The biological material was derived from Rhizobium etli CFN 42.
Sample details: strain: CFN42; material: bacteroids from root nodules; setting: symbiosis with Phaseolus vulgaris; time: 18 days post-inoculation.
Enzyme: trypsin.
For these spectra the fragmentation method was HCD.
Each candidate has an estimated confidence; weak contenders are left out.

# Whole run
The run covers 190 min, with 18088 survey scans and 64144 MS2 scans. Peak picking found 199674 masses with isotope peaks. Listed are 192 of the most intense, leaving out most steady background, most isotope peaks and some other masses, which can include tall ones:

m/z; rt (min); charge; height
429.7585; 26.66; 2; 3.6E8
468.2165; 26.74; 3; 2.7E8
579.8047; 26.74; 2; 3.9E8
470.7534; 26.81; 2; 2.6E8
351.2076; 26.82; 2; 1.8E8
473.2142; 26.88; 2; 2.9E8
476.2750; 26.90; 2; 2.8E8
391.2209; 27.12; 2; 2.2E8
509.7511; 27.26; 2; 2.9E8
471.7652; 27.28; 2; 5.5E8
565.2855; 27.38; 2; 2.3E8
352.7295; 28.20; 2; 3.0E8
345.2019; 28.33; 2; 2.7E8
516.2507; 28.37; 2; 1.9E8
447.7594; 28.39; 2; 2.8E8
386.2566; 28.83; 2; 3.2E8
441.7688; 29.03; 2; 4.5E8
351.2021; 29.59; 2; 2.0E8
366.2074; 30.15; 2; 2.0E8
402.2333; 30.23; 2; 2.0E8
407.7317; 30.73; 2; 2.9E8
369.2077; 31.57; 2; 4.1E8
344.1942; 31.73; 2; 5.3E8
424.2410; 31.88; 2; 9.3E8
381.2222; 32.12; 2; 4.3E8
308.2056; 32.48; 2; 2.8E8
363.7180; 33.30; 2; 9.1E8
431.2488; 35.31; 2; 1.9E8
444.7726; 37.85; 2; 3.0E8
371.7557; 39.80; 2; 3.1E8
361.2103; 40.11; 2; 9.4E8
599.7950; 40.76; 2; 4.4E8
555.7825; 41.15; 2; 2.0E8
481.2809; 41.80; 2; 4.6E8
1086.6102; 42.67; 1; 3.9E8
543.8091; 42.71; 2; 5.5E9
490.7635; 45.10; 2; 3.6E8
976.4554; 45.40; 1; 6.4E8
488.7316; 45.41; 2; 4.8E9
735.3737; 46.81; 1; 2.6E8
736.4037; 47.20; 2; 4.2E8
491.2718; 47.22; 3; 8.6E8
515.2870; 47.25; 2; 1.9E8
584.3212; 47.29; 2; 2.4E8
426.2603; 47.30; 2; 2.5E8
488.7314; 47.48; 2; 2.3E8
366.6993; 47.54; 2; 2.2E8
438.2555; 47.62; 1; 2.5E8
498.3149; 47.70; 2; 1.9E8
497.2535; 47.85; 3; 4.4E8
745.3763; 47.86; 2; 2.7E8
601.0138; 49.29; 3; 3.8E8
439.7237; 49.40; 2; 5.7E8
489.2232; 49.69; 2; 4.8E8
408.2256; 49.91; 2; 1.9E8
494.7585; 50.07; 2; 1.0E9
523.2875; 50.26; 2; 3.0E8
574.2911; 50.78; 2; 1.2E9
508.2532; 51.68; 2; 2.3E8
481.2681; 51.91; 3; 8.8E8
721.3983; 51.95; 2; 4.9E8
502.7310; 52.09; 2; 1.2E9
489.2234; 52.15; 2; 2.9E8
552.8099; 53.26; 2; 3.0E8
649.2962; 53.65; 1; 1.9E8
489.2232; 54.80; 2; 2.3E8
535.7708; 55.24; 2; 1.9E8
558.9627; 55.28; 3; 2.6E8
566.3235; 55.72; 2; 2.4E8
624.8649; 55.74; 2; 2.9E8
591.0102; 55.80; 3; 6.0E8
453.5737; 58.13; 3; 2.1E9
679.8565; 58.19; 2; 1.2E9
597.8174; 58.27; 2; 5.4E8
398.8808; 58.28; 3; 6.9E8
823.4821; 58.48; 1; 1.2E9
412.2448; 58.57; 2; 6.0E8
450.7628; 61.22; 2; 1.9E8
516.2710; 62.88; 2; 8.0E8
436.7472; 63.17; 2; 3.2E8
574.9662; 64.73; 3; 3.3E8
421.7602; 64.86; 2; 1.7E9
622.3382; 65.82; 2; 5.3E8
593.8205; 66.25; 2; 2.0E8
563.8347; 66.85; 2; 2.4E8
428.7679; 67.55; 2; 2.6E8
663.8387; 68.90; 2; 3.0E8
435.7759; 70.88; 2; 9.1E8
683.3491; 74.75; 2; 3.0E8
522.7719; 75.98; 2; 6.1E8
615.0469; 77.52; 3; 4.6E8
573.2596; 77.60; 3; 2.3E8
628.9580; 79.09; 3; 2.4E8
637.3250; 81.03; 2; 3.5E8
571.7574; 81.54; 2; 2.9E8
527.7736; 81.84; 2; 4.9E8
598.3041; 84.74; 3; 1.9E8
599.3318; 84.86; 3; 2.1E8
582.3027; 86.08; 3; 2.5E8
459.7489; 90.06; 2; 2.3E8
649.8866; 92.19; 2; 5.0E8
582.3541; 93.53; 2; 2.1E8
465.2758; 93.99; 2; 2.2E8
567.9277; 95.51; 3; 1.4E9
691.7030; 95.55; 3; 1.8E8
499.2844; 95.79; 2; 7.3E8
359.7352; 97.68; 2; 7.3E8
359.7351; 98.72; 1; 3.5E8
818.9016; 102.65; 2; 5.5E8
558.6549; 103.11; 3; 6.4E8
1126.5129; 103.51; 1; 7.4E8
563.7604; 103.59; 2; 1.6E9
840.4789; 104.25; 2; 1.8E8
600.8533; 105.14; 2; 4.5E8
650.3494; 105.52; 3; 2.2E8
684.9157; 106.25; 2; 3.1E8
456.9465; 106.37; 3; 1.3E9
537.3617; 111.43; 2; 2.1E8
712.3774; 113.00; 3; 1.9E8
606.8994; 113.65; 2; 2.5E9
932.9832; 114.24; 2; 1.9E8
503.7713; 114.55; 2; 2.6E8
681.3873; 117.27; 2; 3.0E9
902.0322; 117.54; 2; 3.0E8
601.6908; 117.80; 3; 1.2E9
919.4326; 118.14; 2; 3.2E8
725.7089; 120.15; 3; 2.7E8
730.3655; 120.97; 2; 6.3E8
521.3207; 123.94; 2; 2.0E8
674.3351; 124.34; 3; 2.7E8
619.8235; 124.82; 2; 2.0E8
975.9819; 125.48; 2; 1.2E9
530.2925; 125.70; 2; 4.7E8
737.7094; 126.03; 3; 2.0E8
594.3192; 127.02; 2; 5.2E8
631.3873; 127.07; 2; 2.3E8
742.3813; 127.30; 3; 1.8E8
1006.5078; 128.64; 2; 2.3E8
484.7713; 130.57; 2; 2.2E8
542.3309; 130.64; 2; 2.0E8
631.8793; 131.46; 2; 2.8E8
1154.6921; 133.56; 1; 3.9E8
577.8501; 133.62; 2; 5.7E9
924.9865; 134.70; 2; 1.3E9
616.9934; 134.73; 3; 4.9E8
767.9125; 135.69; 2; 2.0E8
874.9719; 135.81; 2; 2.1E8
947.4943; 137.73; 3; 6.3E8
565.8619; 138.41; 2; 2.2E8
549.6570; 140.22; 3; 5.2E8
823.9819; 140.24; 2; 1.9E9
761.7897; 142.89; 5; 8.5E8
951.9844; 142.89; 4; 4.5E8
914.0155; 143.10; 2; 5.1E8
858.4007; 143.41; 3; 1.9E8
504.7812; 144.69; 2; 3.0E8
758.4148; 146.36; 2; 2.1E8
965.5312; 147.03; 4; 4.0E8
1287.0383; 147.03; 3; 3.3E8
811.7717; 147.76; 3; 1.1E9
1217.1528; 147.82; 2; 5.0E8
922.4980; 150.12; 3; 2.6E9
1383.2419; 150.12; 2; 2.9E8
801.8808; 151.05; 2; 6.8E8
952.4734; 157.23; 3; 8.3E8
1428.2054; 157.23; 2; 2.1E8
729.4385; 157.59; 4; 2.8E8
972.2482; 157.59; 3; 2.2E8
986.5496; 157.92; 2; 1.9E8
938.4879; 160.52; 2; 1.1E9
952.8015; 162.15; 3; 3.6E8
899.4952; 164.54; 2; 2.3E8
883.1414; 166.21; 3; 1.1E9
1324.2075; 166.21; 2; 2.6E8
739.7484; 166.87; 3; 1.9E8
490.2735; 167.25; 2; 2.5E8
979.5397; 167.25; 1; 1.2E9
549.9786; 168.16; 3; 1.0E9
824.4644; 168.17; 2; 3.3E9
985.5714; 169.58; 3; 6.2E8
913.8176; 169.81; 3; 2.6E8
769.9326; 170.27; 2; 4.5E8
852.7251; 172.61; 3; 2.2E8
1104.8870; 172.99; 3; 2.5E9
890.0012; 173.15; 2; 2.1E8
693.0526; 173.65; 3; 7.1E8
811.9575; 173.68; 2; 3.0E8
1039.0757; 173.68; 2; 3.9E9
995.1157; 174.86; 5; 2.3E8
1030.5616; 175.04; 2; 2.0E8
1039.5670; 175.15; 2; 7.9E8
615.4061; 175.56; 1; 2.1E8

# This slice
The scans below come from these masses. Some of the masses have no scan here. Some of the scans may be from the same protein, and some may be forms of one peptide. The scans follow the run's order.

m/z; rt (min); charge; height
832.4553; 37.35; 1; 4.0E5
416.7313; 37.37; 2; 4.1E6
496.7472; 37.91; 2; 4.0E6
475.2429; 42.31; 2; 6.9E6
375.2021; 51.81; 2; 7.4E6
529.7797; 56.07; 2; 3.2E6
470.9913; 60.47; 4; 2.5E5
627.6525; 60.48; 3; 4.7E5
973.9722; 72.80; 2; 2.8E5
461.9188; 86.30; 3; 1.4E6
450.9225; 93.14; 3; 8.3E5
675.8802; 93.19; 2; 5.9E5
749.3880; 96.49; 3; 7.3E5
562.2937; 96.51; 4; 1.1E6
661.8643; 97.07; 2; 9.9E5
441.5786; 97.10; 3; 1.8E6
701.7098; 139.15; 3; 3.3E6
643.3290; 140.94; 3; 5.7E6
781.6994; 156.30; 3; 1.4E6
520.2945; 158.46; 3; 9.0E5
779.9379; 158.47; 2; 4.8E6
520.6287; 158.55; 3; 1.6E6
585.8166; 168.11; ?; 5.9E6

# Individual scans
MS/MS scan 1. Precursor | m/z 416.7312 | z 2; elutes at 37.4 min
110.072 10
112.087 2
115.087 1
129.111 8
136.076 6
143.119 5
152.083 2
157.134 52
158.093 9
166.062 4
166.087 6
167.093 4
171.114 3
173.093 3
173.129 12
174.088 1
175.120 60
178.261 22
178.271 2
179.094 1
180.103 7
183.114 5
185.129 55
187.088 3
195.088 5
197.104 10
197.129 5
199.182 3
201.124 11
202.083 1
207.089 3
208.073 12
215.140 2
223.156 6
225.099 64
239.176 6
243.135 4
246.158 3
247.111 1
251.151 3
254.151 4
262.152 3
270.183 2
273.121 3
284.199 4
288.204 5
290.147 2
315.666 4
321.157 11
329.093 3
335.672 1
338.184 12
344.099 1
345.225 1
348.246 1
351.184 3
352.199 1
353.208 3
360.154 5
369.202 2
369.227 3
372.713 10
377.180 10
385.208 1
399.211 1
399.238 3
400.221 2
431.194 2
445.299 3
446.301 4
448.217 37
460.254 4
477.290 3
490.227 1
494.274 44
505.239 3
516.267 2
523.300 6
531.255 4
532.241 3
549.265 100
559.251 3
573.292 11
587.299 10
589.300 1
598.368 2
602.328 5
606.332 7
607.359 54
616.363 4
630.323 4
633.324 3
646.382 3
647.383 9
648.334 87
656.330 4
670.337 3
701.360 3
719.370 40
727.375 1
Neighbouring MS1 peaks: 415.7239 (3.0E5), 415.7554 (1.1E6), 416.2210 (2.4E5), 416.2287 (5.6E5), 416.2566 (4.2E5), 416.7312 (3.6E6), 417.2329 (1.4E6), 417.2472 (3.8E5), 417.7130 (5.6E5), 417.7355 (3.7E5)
Ions assigned: 112.09 -> R-NH3 immonium | 143.12 -> internal AV-CO | 157.13 -> a2 | 158.09 -> y1-NH3 | 171.11 -> internal AV | 173.09 -> internal TA | 173.13 -> internal VT-CO | 175.12 -> y1 | 183.11 -> internal VT-H2O | 185.13 -> b2 | 201.12 -> internal VT | 273.12 -> y2-NH3 | 284.20 -> b3 | 290.15 -> y2 | 315.67 -> y6-H2O(2+) | 351.18 -> y7-H2O(2+) | 360.15 -> y3-NH3 | 377.18 -> y3 | 431.19 -> y4-NH3 | 448.22 -> y4 | 531.26 -> y5-H2O | 532.24 -> y5-NH3 | 549.27 -> y5 | 630.32 -> y6-H2O | 648.33 -> y6 | 701.36 -> y7-H2O | 719.37 -> y7
ID: LAVTASDR [99%]
From: 1-deoxy-D-xylulose 5-phosphate reductoisomerase (dxr, Q2K3K0)

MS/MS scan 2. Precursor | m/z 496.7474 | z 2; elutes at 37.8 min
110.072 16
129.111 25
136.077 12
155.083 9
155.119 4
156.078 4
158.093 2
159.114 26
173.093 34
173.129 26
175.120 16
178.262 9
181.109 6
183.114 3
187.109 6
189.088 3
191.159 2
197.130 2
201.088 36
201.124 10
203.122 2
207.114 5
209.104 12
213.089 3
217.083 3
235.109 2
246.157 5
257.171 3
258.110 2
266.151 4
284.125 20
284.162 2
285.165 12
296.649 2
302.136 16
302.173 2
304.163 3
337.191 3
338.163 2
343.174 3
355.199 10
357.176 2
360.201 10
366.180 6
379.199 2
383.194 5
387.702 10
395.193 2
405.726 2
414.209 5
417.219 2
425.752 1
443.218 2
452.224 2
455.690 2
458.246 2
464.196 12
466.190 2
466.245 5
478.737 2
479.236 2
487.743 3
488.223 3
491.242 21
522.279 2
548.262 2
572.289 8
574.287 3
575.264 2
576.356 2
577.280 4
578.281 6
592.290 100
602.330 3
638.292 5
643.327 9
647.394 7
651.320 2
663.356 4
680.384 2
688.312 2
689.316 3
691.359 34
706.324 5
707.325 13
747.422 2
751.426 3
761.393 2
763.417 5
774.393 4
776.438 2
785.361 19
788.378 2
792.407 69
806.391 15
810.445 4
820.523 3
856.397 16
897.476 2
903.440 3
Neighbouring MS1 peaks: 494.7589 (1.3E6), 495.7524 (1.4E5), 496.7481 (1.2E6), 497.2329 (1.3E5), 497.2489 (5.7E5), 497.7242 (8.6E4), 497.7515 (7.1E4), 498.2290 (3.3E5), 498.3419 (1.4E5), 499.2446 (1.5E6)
Ions assigned: 158.09 -> y1-NH3 | 173.09 -> a2 | 173.13 -> internal TV-CO | 175.12 -> y1 | 183.11 -> internal TV-H2O | 201.09 -> b2 | 201.12 -> internal TV | 246.16 -> y2 | 284.13 -> b3-H2O | 284.16 -> internal TVT-H2O | 296.65 -> y5(2+) | 302.14 -> b3 | 302.17 -> internal TVT | 343.17 -> y3-NH3 | 360.20 -> y3 | 383.19 -> b4-H2O | 387.70 -> y7-H2O(2+) | 452.22 -> y8-H2O(2+) | 487.74 -> parent-H2O(2+) | 491.24 -> y4 | 575.26 -> y5-NH3 | 592.29 -> y5 | 691.36 -> y6 | 774.39 -> y7-H2O | 792.41 -> y7 | 903.44 -> y8-H2O
ID: AETVTMNAR [99%]
From: Probable mercury(II) reductase protein (RHE_PE00270, Q2K0R0)

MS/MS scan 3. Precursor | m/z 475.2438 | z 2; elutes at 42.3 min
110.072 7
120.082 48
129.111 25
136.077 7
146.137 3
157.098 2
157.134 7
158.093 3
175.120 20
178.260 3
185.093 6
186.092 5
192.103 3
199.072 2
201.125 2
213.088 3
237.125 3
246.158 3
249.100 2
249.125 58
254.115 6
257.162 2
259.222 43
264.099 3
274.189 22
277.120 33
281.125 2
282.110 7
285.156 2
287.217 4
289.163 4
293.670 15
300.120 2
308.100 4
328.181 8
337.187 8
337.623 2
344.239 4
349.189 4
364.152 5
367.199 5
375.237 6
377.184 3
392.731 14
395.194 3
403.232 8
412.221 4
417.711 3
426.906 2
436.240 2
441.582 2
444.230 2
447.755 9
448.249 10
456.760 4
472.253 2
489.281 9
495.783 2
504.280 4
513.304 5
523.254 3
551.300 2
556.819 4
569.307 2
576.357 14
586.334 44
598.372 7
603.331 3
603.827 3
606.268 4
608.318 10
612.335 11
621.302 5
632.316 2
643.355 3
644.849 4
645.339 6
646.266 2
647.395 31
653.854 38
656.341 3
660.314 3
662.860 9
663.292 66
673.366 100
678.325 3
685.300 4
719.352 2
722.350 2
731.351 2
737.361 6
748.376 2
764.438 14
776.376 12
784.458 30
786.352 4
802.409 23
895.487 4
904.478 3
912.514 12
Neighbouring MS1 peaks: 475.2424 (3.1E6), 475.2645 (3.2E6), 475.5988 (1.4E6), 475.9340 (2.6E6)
Ions assigned: 120.08 -> F immonium | 157.10 -> internal SP-CO | 158.09 -> y1-NH3 | 175.12 -> y1 | 185.09 -> internal SP | 201.13 -> internal TV | 249.13 -> a2 | 257.16 -> y2-NH3 | 274.19 -> y2 | 277.12 -> b2 | 285.16 -> y5-NH3(2+) | 293.67 -> y5(2+) | 328.18 -> y6-H2O(2+) | 337.19 -> y6(2+) | 364.15 -> b3 | 375.24 -> y3 | 412.22 -> internal PNTV | 472.25 -> y4-NH3 | 489.28 -> y4 | 569.31 -> y5-NH3 | 586.33 -> y5 | 656.34 -> y6-NH3 | 673.37 -> y6 | 802.41 -> y7
ID: FESPNTVR [99%]
From: Probable mercury(II) reductase protein (RHE_PE00270, Q2K0R0)

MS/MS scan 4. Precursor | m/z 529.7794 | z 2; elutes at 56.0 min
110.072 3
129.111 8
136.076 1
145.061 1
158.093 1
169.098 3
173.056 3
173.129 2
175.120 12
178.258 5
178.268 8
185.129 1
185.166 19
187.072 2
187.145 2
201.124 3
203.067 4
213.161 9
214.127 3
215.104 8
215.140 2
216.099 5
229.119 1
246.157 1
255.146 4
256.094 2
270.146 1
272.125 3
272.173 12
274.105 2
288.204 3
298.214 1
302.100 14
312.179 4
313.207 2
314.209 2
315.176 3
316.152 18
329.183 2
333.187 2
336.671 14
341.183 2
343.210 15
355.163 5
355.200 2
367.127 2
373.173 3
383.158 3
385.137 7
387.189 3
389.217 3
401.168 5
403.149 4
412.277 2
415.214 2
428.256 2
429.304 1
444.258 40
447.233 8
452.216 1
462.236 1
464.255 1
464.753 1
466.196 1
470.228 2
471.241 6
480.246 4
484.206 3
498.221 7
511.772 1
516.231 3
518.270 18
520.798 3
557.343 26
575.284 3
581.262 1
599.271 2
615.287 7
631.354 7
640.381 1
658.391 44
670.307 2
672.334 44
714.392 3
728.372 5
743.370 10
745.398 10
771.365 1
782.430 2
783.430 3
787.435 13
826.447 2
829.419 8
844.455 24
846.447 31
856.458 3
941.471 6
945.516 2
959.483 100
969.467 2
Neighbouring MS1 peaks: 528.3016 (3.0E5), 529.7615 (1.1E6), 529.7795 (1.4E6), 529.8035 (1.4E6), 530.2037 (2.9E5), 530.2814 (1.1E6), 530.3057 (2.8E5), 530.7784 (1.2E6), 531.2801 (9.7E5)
Ions assigned: 145.06 -> internal N[+0.9840]G-CO | 158.09 -> y1-NH3 | 169.10 -> internal AP | 173.06 -> internal N[+0.9840]G | 175.12 -> y1 | 187.07 -> internal GE | 187.15 -> internal TL-CO | 215.10 -> b2 | 215.14 -> internal TL | 255.15 -> y2-NH3 | 270.15 -> internal TAP | 272.13 -> b3 | 272.17 -> y2 | 302.10 -> internal N[+0.9840]GE | 343.21 -> y3 | 373.17 -> a4 | 383.16 -> b4-H2O | 401.17 -> b4 | 403.15 -> internal N[+0.9840]GET | 444.26 -> y4 | 471.24 -> y9-H2O(2+) | 480.25 -> y9(2+) | 484.21 -> b5-H2O | 557.34 -> y5 | 640.38 -> y6-H2O | 658.39 -> y6 | 787.44 -> y7 | 826.45 -> y8-H2O | 844.46 -> y8 | 941.47 -> y9-H2O | 959.48 -> y9
ID: VN[+0.9840]GETLTAPR [99%]
From: Probable mercury(II) reductase protein (RHE_PE00270, Q2K0R0)

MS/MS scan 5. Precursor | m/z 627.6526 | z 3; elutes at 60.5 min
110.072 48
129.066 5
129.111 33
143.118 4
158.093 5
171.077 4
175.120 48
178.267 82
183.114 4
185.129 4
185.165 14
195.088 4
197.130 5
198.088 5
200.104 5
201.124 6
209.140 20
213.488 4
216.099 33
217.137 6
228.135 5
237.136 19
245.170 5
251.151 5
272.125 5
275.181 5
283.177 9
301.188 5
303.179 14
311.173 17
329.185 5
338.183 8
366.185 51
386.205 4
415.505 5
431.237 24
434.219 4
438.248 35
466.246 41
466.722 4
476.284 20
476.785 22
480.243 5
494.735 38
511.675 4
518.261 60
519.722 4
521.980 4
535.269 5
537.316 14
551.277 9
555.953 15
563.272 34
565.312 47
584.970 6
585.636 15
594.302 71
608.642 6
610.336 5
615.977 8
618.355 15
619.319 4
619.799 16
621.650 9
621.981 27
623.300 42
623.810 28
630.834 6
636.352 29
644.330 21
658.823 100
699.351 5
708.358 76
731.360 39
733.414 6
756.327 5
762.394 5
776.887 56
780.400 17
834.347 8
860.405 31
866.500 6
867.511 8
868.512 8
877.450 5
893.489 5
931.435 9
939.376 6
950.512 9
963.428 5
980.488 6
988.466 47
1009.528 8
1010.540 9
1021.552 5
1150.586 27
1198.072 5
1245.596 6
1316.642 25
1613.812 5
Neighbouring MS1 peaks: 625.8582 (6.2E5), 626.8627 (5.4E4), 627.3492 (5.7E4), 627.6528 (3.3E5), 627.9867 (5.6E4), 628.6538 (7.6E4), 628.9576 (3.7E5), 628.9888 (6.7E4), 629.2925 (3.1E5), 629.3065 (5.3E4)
Ions assigned: 110.07 -> H immonium | 129.07 -> b2 | 158.09 -> y1-NH3 | 175.12 -> y1 | 183.11 -> internal SL-H2O | 198.09 -> b3-H2O | 201.12 -> internal SL | 209.14 -> internal HV-CO | 216.10 -> b3 | 228.14 -> internal VAG | 237.14 -> internal HV | 251.15 -> internal LH | 301.19 -> a4 | 303.18 -> y3 | 311.17 -> b4-H2O | 329.19 -> b4 | 338.18 -> b8-H2O(2+) | 366.19 -> y6(2+) | 431.24 -> y4 | 438.25 -> a5 | 466.25 -> b5 | 494.74 -> y9(2+) | 537.32 -> a6 | 551.28 -> y10(2+) | 555.95 -> y16(3+) | 565.31 -> b6 | 584.97 -> y17(3+) | 594.30 -> y5 | 608.64 -> y18(3+) | 621.65 -> parent-H2O(3+) | 621.98 -> parent-NH3(3+) | 623.30 -> y12(2+) | 636.35 -> b7 | 644.33 -> b14(2+) | 658.82 -> y13(2+) | 699.35 -> y14-H2O(2+) | 708.36 -> y14(2+) | 731.36 -> y6 | 762.39 -> b9-H2O | 776.89 -> y15(2+) | 780.40 -> b9 | 860.41 -> y7 | 893.49 -> b10 | 931.44 -> y8 | 950.51 -> b11 | 988.47 -> y9 | 1021.55 -> b12 | 1150.59 -> b13 | 1245.60 -> y12 | 1316.64 -> y13
ID: GASLHVAGSLGAEHYQGAR [99%]
From: Single-stranded-DNA-specific exonuclease RecJ (recJ, Q2K916)

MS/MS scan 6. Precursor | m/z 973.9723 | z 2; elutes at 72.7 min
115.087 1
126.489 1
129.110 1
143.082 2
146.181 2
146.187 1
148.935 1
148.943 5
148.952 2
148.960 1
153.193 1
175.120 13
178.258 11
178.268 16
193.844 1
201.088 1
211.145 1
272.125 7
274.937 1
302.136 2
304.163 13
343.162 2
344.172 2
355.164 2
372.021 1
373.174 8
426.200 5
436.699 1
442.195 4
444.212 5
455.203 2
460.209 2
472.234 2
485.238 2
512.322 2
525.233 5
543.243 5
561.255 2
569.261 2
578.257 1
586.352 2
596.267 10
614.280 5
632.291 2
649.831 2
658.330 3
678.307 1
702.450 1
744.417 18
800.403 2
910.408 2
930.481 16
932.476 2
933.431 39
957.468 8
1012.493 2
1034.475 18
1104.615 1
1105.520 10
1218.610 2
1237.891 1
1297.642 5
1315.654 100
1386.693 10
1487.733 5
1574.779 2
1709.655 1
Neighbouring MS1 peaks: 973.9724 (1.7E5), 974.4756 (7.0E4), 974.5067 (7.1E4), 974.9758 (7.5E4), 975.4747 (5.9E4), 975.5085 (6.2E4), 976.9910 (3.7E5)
Ions assigned: 115.09 -> a2 | 143.08 -> b2 | 175.12 -> y1 | 201.09 -> internal AE | 211.15 -> internal PL | 272.13 -> b3 | 302.14 -> internal AET | 304.16 -> y2 | 343.16 -> internal PGTS | 355.16 -> b4-H2O | 373.17 -> b4 | 442.20 -> b5-H2O | 460.21 -> b5 | 543.24 -> b6-H2O | 561.26 -> b6 | 614.28 -> b7-H2O | 632.29 -> b7 | 658.33 -> y13(2+) | 678.31 -> y6 | 933.43 -> y9 | 1034.48 -> y10 | 1105.52 -> y11 | 1218.61 -> y12 | 1297.64 -> y13-H2O | 1315.65 -> y13 | 1386.69 -> y14 | 1487.73 -> y15 | 1574.78 -> y16
ID: AAETSTAPLATPGTSATDER [99%]
From: Hypothetical conserved protein (RHE_PE00224, Q2K0L4)

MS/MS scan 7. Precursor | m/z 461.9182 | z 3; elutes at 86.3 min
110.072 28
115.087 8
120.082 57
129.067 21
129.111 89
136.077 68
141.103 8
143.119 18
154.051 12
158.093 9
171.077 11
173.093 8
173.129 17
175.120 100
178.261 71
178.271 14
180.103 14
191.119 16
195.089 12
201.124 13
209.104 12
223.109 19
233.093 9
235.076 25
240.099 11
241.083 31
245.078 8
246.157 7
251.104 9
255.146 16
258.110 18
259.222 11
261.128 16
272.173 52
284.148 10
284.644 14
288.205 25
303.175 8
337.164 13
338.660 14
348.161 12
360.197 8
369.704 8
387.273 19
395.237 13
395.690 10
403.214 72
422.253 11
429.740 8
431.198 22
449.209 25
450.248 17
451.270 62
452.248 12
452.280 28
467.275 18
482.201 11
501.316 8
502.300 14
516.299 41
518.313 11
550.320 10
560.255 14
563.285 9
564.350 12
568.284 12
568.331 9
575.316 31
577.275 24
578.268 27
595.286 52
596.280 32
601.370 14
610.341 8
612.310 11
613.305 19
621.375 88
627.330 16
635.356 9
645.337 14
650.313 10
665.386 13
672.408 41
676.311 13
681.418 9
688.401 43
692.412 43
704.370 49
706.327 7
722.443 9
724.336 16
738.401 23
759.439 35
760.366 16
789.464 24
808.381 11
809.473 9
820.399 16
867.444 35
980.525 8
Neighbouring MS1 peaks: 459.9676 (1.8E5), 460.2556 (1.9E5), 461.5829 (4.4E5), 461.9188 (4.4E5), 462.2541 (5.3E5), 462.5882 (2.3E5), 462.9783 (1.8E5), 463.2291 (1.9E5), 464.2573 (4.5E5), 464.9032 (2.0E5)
Ions assigned: 110.07 -> H immonium | 136.08 -> Y immonium | 158.09 -> y1-NH3 | 173.09 -> a2 | 175.12 -> y1 | 240.10 -> b3-H2O | 258.11 -> b3 | 288.21 -> y2 | 395.24 -> y7(2+) | 451.27 -> y3 | 482.20 -> b5 | 564.35 -> y4 | 577.28 -> b6-H2O | 595.29 -> b6 | 621.38 -> y5 | 692.41 -> y6 | 789.46 -> y7 | 820.40 -> b9
ID: AEGHSLPAGLYIR [99%]
From: Dyoxygenase (Alpha subunit) oxidoreductase protein (RHE_PF00388, Q2JYQ8)

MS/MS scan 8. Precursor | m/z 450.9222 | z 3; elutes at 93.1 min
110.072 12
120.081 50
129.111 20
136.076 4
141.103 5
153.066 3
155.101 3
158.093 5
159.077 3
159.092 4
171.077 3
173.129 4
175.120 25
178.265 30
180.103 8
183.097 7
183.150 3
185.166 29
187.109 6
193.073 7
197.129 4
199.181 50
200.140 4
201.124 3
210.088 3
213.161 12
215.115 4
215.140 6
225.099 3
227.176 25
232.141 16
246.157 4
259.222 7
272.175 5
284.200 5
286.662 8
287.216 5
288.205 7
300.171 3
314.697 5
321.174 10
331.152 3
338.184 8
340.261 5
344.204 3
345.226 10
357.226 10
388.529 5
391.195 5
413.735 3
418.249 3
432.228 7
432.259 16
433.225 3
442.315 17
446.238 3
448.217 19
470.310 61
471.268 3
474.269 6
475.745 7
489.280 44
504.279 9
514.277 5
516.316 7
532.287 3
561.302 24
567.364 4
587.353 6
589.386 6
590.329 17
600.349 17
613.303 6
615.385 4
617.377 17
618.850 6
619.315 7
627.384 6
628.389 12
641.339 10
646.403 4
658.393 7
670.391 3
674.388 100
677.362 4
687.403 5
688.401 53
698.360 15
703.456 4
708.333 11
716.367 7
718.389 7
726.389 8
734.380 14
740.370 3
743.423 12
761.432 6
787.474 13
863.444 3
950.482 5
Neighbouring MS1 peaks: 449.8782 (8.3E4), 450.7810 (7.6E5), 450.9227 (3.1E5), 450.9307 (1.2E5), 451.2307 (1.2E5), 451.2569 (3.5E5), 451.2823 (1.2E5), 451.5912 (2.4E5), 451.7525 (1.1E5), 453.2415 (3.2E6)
Ions assigned: 120.08 -> F immonium | 158.09 -> y1-NH3 | 159.08 -> internal TG | 173.13 -> internal LS-CO | 175.12 -> y1 | 201.12 -> internal LS | 215.12 -> y2-NH3 | 232.14 -> y2 | 286.66 -> y6-H2O(2+) | 345.23 -> y3 | 357.23 -> b3 | 432.23 -> y9-H2O(2+) | 432.26 -> y4 | 442.32 -> a4 | 470.31 -> b4 | 471.27 -> y5-H2O | 489.28 -> y5 | 532.29 -> y11-H2O(2+) | 589.39 -> a5 | 590.33 -> y6 | 600.35 -> b5-NH3 | 617.38 -> b5 | 677.36 -> y7 | 716.37 -> y8-H2O | 734.38 -> y8 | 743.42 -> b7-H2O | 761.43 -> b7 | 863.44 -> y9-H2O
ID: RLSIFGSTGSIGR [99%]
From: 1-deoxy-D-xylulose 5-phosphate reductoisomerase (dxr, Q2K3K0)

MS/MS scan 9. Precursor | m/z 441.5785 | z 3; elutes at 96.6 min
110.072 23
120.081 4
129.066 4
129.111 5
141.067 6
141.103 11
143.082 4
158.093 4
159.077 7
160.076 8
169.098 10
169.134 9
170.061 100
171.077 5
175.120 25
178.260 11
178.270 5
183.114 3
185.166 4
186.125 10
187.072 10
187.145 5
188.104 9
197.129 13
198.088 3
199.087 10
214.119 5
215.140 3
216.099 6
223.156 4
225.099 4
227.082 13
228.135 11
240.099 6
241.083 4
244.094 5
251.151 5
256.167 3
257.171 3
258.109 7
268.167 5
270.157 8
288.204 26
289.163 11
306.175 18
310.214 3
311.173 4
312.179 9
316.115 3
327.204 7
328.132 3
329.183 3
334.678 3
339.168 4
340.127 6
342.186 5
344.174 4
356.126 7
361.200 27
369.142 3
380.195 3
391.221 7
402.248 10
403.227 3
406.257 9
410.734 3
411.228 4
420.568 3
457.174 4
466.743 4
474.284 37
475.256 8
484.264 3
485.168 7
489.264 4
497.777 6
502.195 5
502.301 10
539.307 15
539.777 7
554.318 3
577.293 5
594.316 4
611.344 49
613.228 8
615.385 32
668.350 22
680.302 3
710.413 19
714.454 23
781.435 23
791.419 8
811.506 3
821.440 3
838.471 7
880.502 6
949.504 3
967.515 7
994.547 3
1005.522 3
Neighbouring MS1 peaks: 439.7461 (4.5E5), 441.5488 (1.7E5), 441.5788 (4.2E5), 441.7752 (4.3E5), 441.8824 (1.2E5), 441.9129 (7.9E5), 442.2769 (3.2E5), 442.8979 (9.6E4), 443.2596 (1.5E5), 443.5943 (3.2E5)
Ions assigned: 110.07 -> H immonium | 158.09 -> y1-NH3 | 175.12 -> y1 | 188.10 -> a2 | 198.09 -> b2-H2O | 216.10 -> b2 | 228.14 -> internal LGG | 270.16 -> y5(2+) | 289.16 -> y3 | 311.17 -> b3-H2O | 327.20 -> internal LNV | 329.18 -> b3 | 334.68 -> y6(2+) | 380.20 -> internal IEH | 391.22 -> y7(2+) | 402.25 -> y4 | 489.26 -> y9-NH3(2+) | 497.78 -> y9(2+) | 539.31 -> y5 | 554.32 -> y10(2+) | 668.35 -> y6 | 781.44 -> y7 | 880.50 -> y8 | 994.55 -> y9
ID: NTLNVIEHLGGR [99%]
From: 1-deoxy-D-xylulose 5-phosphate reductoisomerase (dxr, Q2K3K0)
Another precursor seems to contribute: APVLVDLR, 2+, precursor 441.78. Ions: 169.10 -> b2 | 268.17 -> b3 | 288.20 -> y2 | 502.30 -> y4 | 615.39 -> y5 | 714.45 -> y6 | 811.51 -> y7

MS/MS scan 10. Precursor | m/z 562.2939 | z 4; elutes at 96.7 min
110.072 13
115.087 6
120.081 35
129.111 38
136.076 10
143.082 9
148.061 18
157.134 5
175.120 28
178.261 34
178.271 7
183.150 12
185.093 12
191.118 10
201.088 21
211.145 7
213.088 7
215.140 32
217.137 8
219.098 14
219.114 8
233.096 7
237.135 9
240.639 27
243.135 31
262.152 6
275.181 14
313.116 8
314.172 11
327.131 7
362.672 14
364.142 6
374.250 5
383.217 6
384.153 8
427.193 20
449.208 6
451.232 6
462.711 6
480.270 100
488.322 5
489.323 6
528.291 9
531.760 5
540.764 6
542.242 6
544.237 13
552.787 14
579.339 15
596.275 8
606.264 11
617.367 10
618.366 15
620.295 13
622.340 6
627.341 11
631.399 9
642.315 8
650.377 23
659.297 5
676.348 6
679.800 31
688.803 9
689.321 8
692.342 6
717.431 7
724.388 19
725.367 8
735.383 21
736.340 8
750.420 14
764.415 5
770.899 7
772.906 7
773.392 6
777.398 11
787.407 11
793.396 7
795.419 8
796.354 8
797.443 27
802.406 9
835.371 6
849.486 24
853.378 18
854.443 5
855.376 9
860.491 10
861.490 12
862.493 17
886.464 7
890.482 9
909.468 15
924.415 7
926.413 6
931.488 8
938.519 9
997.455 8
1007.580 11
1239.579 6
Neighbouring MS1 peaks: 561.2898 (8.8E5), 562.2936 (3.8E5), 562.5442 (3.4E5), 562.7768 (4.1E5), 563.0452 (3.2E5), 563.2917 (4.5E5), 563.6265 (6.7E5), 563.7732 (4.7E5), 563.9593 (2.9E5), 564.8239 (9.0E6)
Ions assigned: 110.07 -> H immonium | 120.08 -> F immonium | 136.08 -> Y immonium | 175.12 -> y1 | 215.14 -> a2 | 240.64 -> y4(2+) | 243.14 -> b2 | 314.17 -> b3 | 383.22 -> y3 | 480.27 -> y4 | 579.34 -> y5 | 620.30 -> b13(2+) | 650.38 -> y6 | 725.37 -> b15(2+) | 772.91 -> y15(2+) | 797.44 -> y7 | 854.44 -> y16(2+) | 931.49 -> y18(2+) | 1007.58 -> y9 | 1239.58 -> b13
ID: LEAAGPYGSGHAQPLFAVPAHR [99%]
From: Single-stranded-DNA-specific exonuclease RecJ (recJ, Q2K916)

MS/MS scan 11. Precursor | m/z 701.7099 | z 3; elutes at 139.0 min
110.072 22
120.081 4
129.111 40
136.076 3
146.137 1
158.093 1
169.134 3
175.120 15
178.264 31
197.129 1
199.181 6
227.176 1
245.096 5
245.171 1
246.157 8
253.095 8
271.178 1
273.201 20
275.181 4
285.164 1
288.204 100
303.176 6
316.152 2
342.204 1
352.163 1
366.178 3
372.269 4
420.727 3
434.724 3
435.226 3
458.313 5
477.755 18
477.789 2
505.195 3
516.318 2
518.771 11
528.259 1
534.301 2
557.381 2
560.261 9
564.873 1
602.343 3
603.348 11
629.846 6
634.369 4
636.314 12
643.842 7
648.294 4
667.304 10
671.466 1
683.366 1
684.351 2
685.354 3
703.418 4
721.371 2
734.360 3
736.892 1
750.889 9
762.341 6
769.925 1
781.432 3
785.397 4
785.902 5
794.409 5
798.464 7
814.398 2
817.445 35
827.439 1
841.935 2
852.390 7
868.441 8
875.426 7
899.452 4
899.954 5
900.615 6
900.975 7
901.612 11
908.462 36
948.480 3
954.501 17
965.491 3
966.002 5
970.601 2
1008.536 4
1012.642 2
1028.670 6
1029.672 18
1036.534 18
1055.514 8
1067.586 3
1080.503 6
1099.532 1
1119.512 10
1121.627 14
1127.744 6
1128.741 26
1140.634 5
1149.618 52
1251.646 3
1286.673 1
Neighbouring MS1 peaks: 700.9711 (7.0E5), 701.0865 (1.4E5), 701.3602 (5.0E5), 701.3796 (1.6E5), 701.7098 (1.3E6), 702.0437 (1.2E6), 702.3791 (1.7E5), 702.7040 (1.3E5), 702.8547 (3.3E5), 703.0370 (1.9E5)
Ions assigned: none
ID: none found

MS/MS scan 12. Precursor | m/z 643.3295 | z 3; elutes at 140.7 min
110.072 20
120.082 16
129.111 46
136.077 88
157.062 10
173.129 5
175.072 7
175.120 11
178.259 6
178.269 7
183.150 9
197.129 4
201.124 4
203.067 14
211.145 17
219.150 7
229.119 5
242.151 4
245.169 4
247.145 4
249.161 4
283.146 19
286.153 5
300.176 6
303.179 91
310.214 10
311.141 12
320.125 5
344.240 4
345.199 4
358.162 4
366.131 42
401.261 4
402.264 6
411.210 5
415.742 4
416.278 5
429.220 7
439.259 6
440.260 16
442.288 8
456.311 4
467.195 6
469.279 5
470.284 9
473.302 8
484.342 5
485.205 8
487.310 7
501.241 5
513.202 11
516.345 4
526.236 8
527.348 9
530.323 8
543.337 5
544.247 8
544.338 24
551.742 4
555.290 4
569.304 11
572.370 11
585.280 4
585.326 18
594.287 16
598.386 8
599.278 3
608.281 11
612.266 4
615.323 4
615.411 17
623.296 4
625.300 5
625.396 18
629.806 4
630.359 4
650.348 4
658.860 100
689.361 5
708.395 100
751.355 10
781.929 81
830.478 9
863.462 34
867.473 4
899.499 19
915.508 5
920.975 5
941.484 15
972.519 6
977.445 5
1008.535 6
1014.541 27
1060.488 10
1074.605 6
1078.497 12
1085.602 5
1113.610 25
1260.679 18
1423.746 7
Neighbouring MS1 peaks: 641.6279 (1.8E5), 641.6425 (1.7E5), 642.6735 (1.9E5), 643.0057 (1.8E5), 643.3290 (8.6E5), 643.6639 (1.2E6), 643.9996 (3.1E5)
Ions assigned: 120.08 -> F immonium | 136.08 -> Y immonium | 173.13 -> internal LS-CO | 175.07 -> a2 | 175.12 -> y1 | 183.15 -> internal PL-CO | 201.12 -> internal LS | 203.07 -> b2 | 211.15 -> internal PL | 219.15 -> internal FV-CO | 229.12 -> internal LD | 247.15 -> internal FV | 283.15 -> internal YF-CO | 286.15 -> y2-NH3 | 303.18 -> y2 | 311.14 -> internal YF | 366.13 -> b3 | 485.21 -> a4 | 513.20 -> b4 | 585.33 -> y10(2+) | 612.27 -> b5 | 650.35 -> y11-NH3(2+) | 658.86 -> y11(2+) | 689.36 -> y6 | 708.40 -> y12(2+) | 781.93 -> y13(2+) | 863.46 -> y14(2+) | 899.50 -> y8 | 920.98 -> y15(2+)
ID: SDYFVFNRPLSALDQR [99%]
From: Multidrug ABC transporter, ATP-binding and permease protein (RHE_PE00035, Q2K030)

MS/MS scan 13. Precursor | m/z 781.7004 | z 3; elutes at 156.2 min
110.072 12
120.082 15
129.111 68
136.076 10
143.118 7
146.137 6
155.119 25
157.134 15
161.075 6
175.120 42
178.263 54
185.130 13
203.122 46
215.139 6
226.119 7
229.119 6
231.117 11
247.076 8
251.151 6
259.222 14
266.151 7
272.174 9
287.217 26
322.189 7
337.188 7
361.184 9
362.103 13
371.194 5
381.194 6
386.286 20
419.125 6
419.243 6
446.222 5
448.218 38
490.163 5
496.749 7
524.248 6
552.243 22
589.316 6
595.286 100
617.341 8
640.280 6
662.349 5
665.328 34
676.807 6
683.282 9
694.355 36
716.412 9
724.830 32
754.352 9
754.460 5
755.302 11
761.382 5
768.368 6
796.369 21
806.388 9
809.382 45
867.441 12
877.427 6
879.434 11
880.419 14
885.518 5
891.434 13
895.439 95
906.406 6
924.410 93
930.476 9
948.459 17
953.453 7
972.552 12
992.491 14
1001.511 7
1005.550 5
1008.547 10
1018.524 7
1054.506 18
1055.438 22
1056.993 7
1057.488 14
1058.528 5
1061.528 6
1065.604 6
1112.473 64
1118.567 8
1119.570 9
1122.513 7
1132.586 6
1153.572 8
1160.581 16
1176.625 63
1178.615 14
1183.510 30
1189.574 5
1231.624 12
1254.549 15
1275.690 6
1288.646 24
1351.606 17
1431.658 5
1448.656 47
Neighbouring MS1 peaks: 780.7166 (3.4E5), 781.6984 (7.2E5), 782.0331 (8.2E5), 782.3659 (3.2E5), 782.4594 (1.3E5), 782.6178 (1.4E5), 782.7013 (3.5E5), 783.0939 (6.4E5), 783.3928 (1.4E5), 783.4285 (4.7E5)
Ions assigned: 110.07 -> H immonium | 120.08 -> F immonium | 157.13 -> internal LA-CO | 175.12 -> y1 | 185.13 -> internal LA | 203.12 -> a2 | 229.12 -> internal DL | 231.12 -> b2 | 247.08 -> internal MD | 251.15 -> internal HL | 266.15 -> internal PPA | 322.19 -> internal LAH | 337.19 -> internal PPAA | 361.18 -> y3 | 362.10 -> internal MDD | 419.13 -> internal GMDD | 419.24 -> internal AHLP | 448.22 -> y4 | 496.75 -> b9(2+) | 595.29 -> y5 | 694.36 -> y6 | 724.83 -> y14(2+) | 809.38 -> y7 | 867.44 -> a8 | 877.43 -> b8-H2O | 895.44 -> b8 | 906.41 -> y8-H2O | 924.41 -> y8 | 992.49 -> b9 | 1056.99 -> y20(2+) | 1057.49 -> y20(2+)+i | 1112.47 -> y10 | 1122.51 -> y21(2+) | 1132.59 -> a11 | 1160.58 -> b11 | 1183.51 -> y11 | 1231.62 -> b12 | 1254.55 -> y12 | 1288.65 -> b13 | 1351.61 -> y13 | 1448.66 -> y14
ID: VMDDLAHLPPAAGMDDVFSADR [99%]
From: 1-deoxy-D-xylulose 5-phosphate reductoisomerase (dxr, Q2K3K0)

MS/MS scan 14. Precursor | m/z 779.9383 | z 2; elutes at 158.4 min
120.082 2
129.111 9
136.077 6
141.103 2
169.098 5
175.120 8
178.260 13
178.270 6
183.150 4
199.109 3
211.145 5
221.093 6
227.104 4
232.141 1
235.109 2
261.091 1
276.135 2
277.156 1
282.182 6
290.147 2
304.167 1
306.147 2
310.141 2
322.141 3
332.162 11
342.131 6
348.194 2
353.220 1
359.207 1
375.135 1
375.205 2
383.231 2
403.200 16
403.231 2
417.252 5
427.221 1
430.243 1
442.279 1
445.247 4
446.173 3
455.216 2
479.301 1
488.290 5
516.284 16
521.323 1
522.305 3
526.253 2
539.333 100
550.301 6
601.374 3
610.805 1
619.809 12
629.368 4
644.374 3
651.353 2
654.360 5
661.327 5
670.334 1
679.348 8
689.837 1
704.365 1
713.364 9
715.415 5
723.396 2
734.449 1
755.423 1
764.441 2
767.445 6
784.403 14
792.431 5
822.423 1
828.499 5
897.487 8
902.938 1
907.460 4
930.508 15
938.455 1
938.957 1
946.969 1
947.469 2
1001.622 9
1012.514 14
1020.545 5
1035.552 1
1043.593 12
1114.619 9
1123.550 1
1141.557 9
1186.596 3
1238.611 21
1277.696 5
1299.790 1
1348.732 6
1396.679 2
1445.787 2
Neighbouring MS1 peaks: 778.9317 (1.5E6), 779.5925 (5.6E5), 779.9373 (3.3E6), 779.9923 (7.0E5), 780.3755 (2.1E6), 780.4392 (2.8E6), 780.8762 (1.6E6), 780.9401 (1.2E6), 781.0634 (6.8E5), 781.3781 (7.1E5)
Ions assigned: 136.08 -> Y immonium | 141.10 -> internal PA-CO | 169.10 -> internal PA | 175.12 -> y1 | 183.15 -> a2 | 211.15 -> b2 | 232.14 -> y2 | 235.11 -> internal AY | 277.16 -> internal LY | 282.18 -> b3 | 306.15 -> internal AYA | 310.14 -> internal DPP | 332.16 -> internal PAY | 348.19 -> internal YAL | 403.20 -> internal PAYA | 417.25 -> a4 | 442.28 -> y4 | 445.25 -> b4 | 488.29 -> a5 | 516.28 -> b5 | 522.31 -> y9(2+) | 539.33 -> y5 | 601.37 -> a6 | 629.37 -> b6 | 654.36 -> y6 | 679.35 -> internal PAYALY | 723.40 -> y13(2+) | 764.44 -> a7 | 767.45 -> y7 | 792.43 -> b7 | 930.51 -> y8 | 1020.55 -> b9 | 1043.59 -> y9 | 1277.70 -> y11 | 1348.73 -> y12 | 1445.79 -> y13
ID: IPAYALYIDPPLGR [99%]
From: Probable mercury(II) reductase protein (RHE_PE00270, Q2K0R0)
Another precursor seems to contribute: YGTPEDLAYFIDR, 2+, precursor 780.38. Ions: 221.09 -> b2 | 290.15 -> y2 | 322.14 -> b3 | 403.23 -> y3 | 550.30 -> y4 | 713.36 -> y5 | 784.40 -> y6 | 897.49 -> y7 | 1012.51 -> y8 | 1141.56 -> y9 | 1238.61 -> y10 | 1396.68 -> y12

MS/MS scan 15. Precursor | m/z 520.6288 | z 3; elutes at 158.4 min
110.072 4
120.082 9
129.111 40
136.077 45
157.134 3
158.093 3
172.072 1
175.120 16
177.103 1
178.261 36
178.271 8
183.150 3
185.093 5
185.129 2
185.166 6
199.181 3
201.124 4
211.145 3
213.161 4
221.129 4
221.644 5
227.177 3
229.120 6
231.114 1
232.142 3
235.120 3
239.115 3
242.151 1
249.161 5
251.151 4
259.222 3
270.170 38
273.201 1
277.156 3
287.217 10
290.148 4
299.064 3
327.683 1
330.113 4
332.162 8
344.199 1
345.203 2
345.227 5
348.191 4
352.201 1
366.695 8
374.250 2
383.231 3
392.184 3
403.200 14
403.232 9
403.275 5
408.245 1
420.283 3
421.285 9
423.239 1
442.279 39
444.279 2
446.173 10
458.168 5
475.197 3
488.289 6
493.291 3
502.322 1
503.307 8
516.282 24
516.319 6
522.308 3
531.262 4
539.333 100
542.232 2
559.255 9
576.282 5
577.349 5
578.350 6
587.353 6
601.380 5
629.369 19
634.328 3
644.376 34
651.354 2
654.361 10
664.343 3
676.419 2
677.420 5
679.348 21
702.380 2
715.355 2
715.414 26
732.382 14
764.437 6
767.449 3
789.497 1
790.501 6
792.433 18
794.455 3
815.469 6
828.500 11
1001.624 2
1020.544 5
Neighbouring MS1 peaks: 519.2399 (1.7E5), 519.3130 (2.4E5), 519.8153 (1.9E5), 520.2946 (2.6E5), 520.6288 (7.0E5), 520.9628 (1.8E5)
Ions assigned: 136.08 -> Y immonium | 157.13 -> internal AL-CO | 158.09 -> y1-NH3 | 175.12 -> y1 | 183.15 -> a2 | 185.13 -> internal AL | 201.12 -> internal ID-CO | 211.15 -> b2 | 221.64 -> y4(2+) | 229.12 -> internal ID | 232.14 -> y2 | 249.16 -> internal LY-CO | 270.17 -> y5(2+) | 277.16 -> internal LY | 327.68 -> y6(2+) | 332.16 -> internal PAY | 345.23 -> y3 | 348.19 -> internal YAL | 392.18 -> internal YID | 403.20 -> internal PAYA | 442.28 -> y4 | 488.29 -> a5 | 516.28 -> b5 | 539.33 -> y5 | 629.37 -> b6 | 654.36 -> y6 | 679.35 -> internal PAYALY | 764.44 -> a7 | 767.45 -> y7 | 792.43 -> b7 | 1020.54 -> b9
ID: IPAYALYIDPPLGR as its M+1 isotope [99%]
From: Probable mercury(II) reductase protein (RHE_PE00270, Q2K0R0)

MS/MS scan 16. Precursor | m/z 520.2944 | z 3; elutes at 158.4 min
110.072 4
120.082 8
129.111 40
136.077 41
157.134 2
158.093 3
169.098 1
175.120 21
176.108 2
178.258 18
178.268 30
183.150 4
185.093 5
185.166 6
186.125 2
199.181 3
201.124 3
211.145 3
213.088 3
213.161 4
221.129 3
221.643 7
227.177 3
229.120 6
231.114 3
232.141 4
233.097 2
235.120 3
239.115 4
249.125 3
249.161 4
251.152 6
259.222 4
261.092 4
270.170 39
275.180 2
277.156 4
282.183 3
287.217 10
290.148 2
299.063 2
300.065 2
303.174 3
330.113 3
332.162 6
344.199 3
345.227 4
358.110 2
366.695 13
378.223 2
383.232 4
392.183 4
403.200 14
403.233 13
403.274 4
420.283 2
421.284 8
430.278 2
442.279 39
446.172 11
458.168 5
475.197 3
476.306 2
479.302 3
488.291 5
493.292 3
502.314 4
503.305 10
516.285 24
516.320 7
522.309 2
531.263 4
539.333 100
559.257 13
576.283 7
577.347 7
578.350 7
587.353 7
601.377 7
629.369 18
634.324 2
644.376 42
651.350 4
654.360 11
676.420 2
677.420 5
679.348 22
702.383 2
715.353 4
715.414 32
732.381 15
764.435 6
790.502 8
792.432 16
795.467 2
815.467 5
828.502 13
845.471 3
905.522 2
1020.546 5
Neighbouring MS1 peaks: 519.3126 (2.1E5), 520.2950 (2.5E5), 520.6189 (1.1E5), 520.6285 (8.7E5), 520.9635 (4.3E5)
The same neutral mass as scan 14, at another charge and at about the same time. Recurring here: scan 14's b6, b7, b9, y1, y2, y4, y5 and y6.
Ions assigned: 136.08 -> Y immonium | 158.09 -> y1-NH3 | 175.12 -> y1 | 183.15 -> a2 | 211.15 -> b2 | 221.64 -> y4(2+) | 232.14 -> y2 | 270.17 -> y5(2+) | 282.18 -> b3 | 332.16 -> internal PAY | 345.23 -> y3 | 392.18 -> internal YID | 403.20 -> internal PAYA | 442.28 -> y4 | 488.29 -> a5 | 516.29 -> b5 | 522.31 -> y5-NH3 | 539.33 -> y5 | 601.38 -> a6 | 629.37 -> b6 | 654.36 -> y6 | 679.35 -> internal PAYALY | 764.44 -> a7 | 792.43 -> b7 | 905.52 -> b8 | 1020.55 -> b9
ID: IPAYALYIDPPLGR [99%]
From: Probable mercury(II) reductase protein (RHE_PE00270, Q2K0R0)

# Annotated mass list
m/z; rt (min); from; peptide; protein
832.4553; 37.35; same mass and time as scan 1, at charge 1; LAVTASDR; dxr
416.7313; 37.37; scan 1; LAVTASDR; dxr
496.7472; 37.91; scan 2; AETVTMNAR; Probable mercury(II) reductase protein (Q2K0R0)
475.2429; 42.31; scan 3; FESPNTVR; Probable mercury(II) reductase protein (Q2K0R0)
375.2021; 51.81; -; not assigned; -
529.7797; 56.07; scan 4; VN[+0.9840]GETLTAPR; Probable mercury(II) reductase protein (Q2K0R0)
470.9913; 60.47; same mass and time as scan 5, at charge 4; GASLHVAGSLGAEHYQGAR; recJ
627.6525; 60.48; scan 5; GASLHVAGSLGAEHYQGAR; recJ
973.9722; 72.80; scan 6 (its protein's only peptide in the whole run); AAETSTAPLATPGTSATDER; Hypothetical conserved protein (Q2K0L4) (rests on one peptide)
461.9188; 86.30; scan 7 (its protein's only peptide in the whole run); AEGHSLPAGLYIR; Dyoxygenase (Alpha subunit) oxidoreductase protein (Q2JYQ8) (rests on one peptide)
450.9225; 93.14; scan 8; RLSIFGSTGSIGR; dxr
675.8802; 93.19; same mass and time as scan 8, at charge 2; RLSIFGSTGSIGR; dxr
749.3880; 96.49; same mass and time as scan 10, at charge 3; LEAAGPYGSGHAQPLFAVPAHR; recJ
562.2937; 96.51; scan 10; LEAAGPYGSGHAQPLFAVPAHR; recJ
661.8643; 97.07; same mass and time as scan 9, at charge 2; NTLNVIEHLGGR; dxr
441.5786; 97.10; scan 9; NTLNVIEHLGGR; dxr
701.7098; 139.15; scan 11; not assigned; -
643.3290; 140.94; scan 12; SDYFVFNRPLSALDQR; Multidrug ABC transporter, ATP-binding and permease protein (Q2K030)
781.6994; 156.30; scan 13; VMDDLAHLPPAAGMDDVFSADR; dxr
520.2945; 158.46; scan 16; IPAYALYIDPPLGR; Probable mercury(II) reductase protein (Q2K0R0)
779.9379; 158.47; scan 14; IPAYALYIDPPLGR; Probable mercury(II) reductase protein (Q2K0R0)
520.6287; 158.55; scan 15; IPAYALYIDPPLGR as its M+1 isotope; Probable mercury(II) reductase protein (Q2K0R0)
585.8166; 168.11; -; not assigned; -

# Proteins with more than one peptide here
- Scans 1, 8, 9 and 13: 4 peptides of 1-deoxy-D-xylulose 5-phosphate reductoisomerase (dxr, Q2K3K0). These scans cover residues 10-34, 62-69 and 359-380 of its 396 residues.
- Scans 2, 3, 4, 14, 15 and 16: 4 peptides of Probable mercury(II) reductase protein (RHE_PE00270, Q2K0R0). These scans cover residues 87-95, 117-134 and 337-350 of its 453 residues.
- Scans 5 and 10: 2 peptides of Single-stranded-DNA-specific exonuclease RecJ (recJ, Q2K916). These scans cover residues 503-524 and 569-587 of its 600 residues.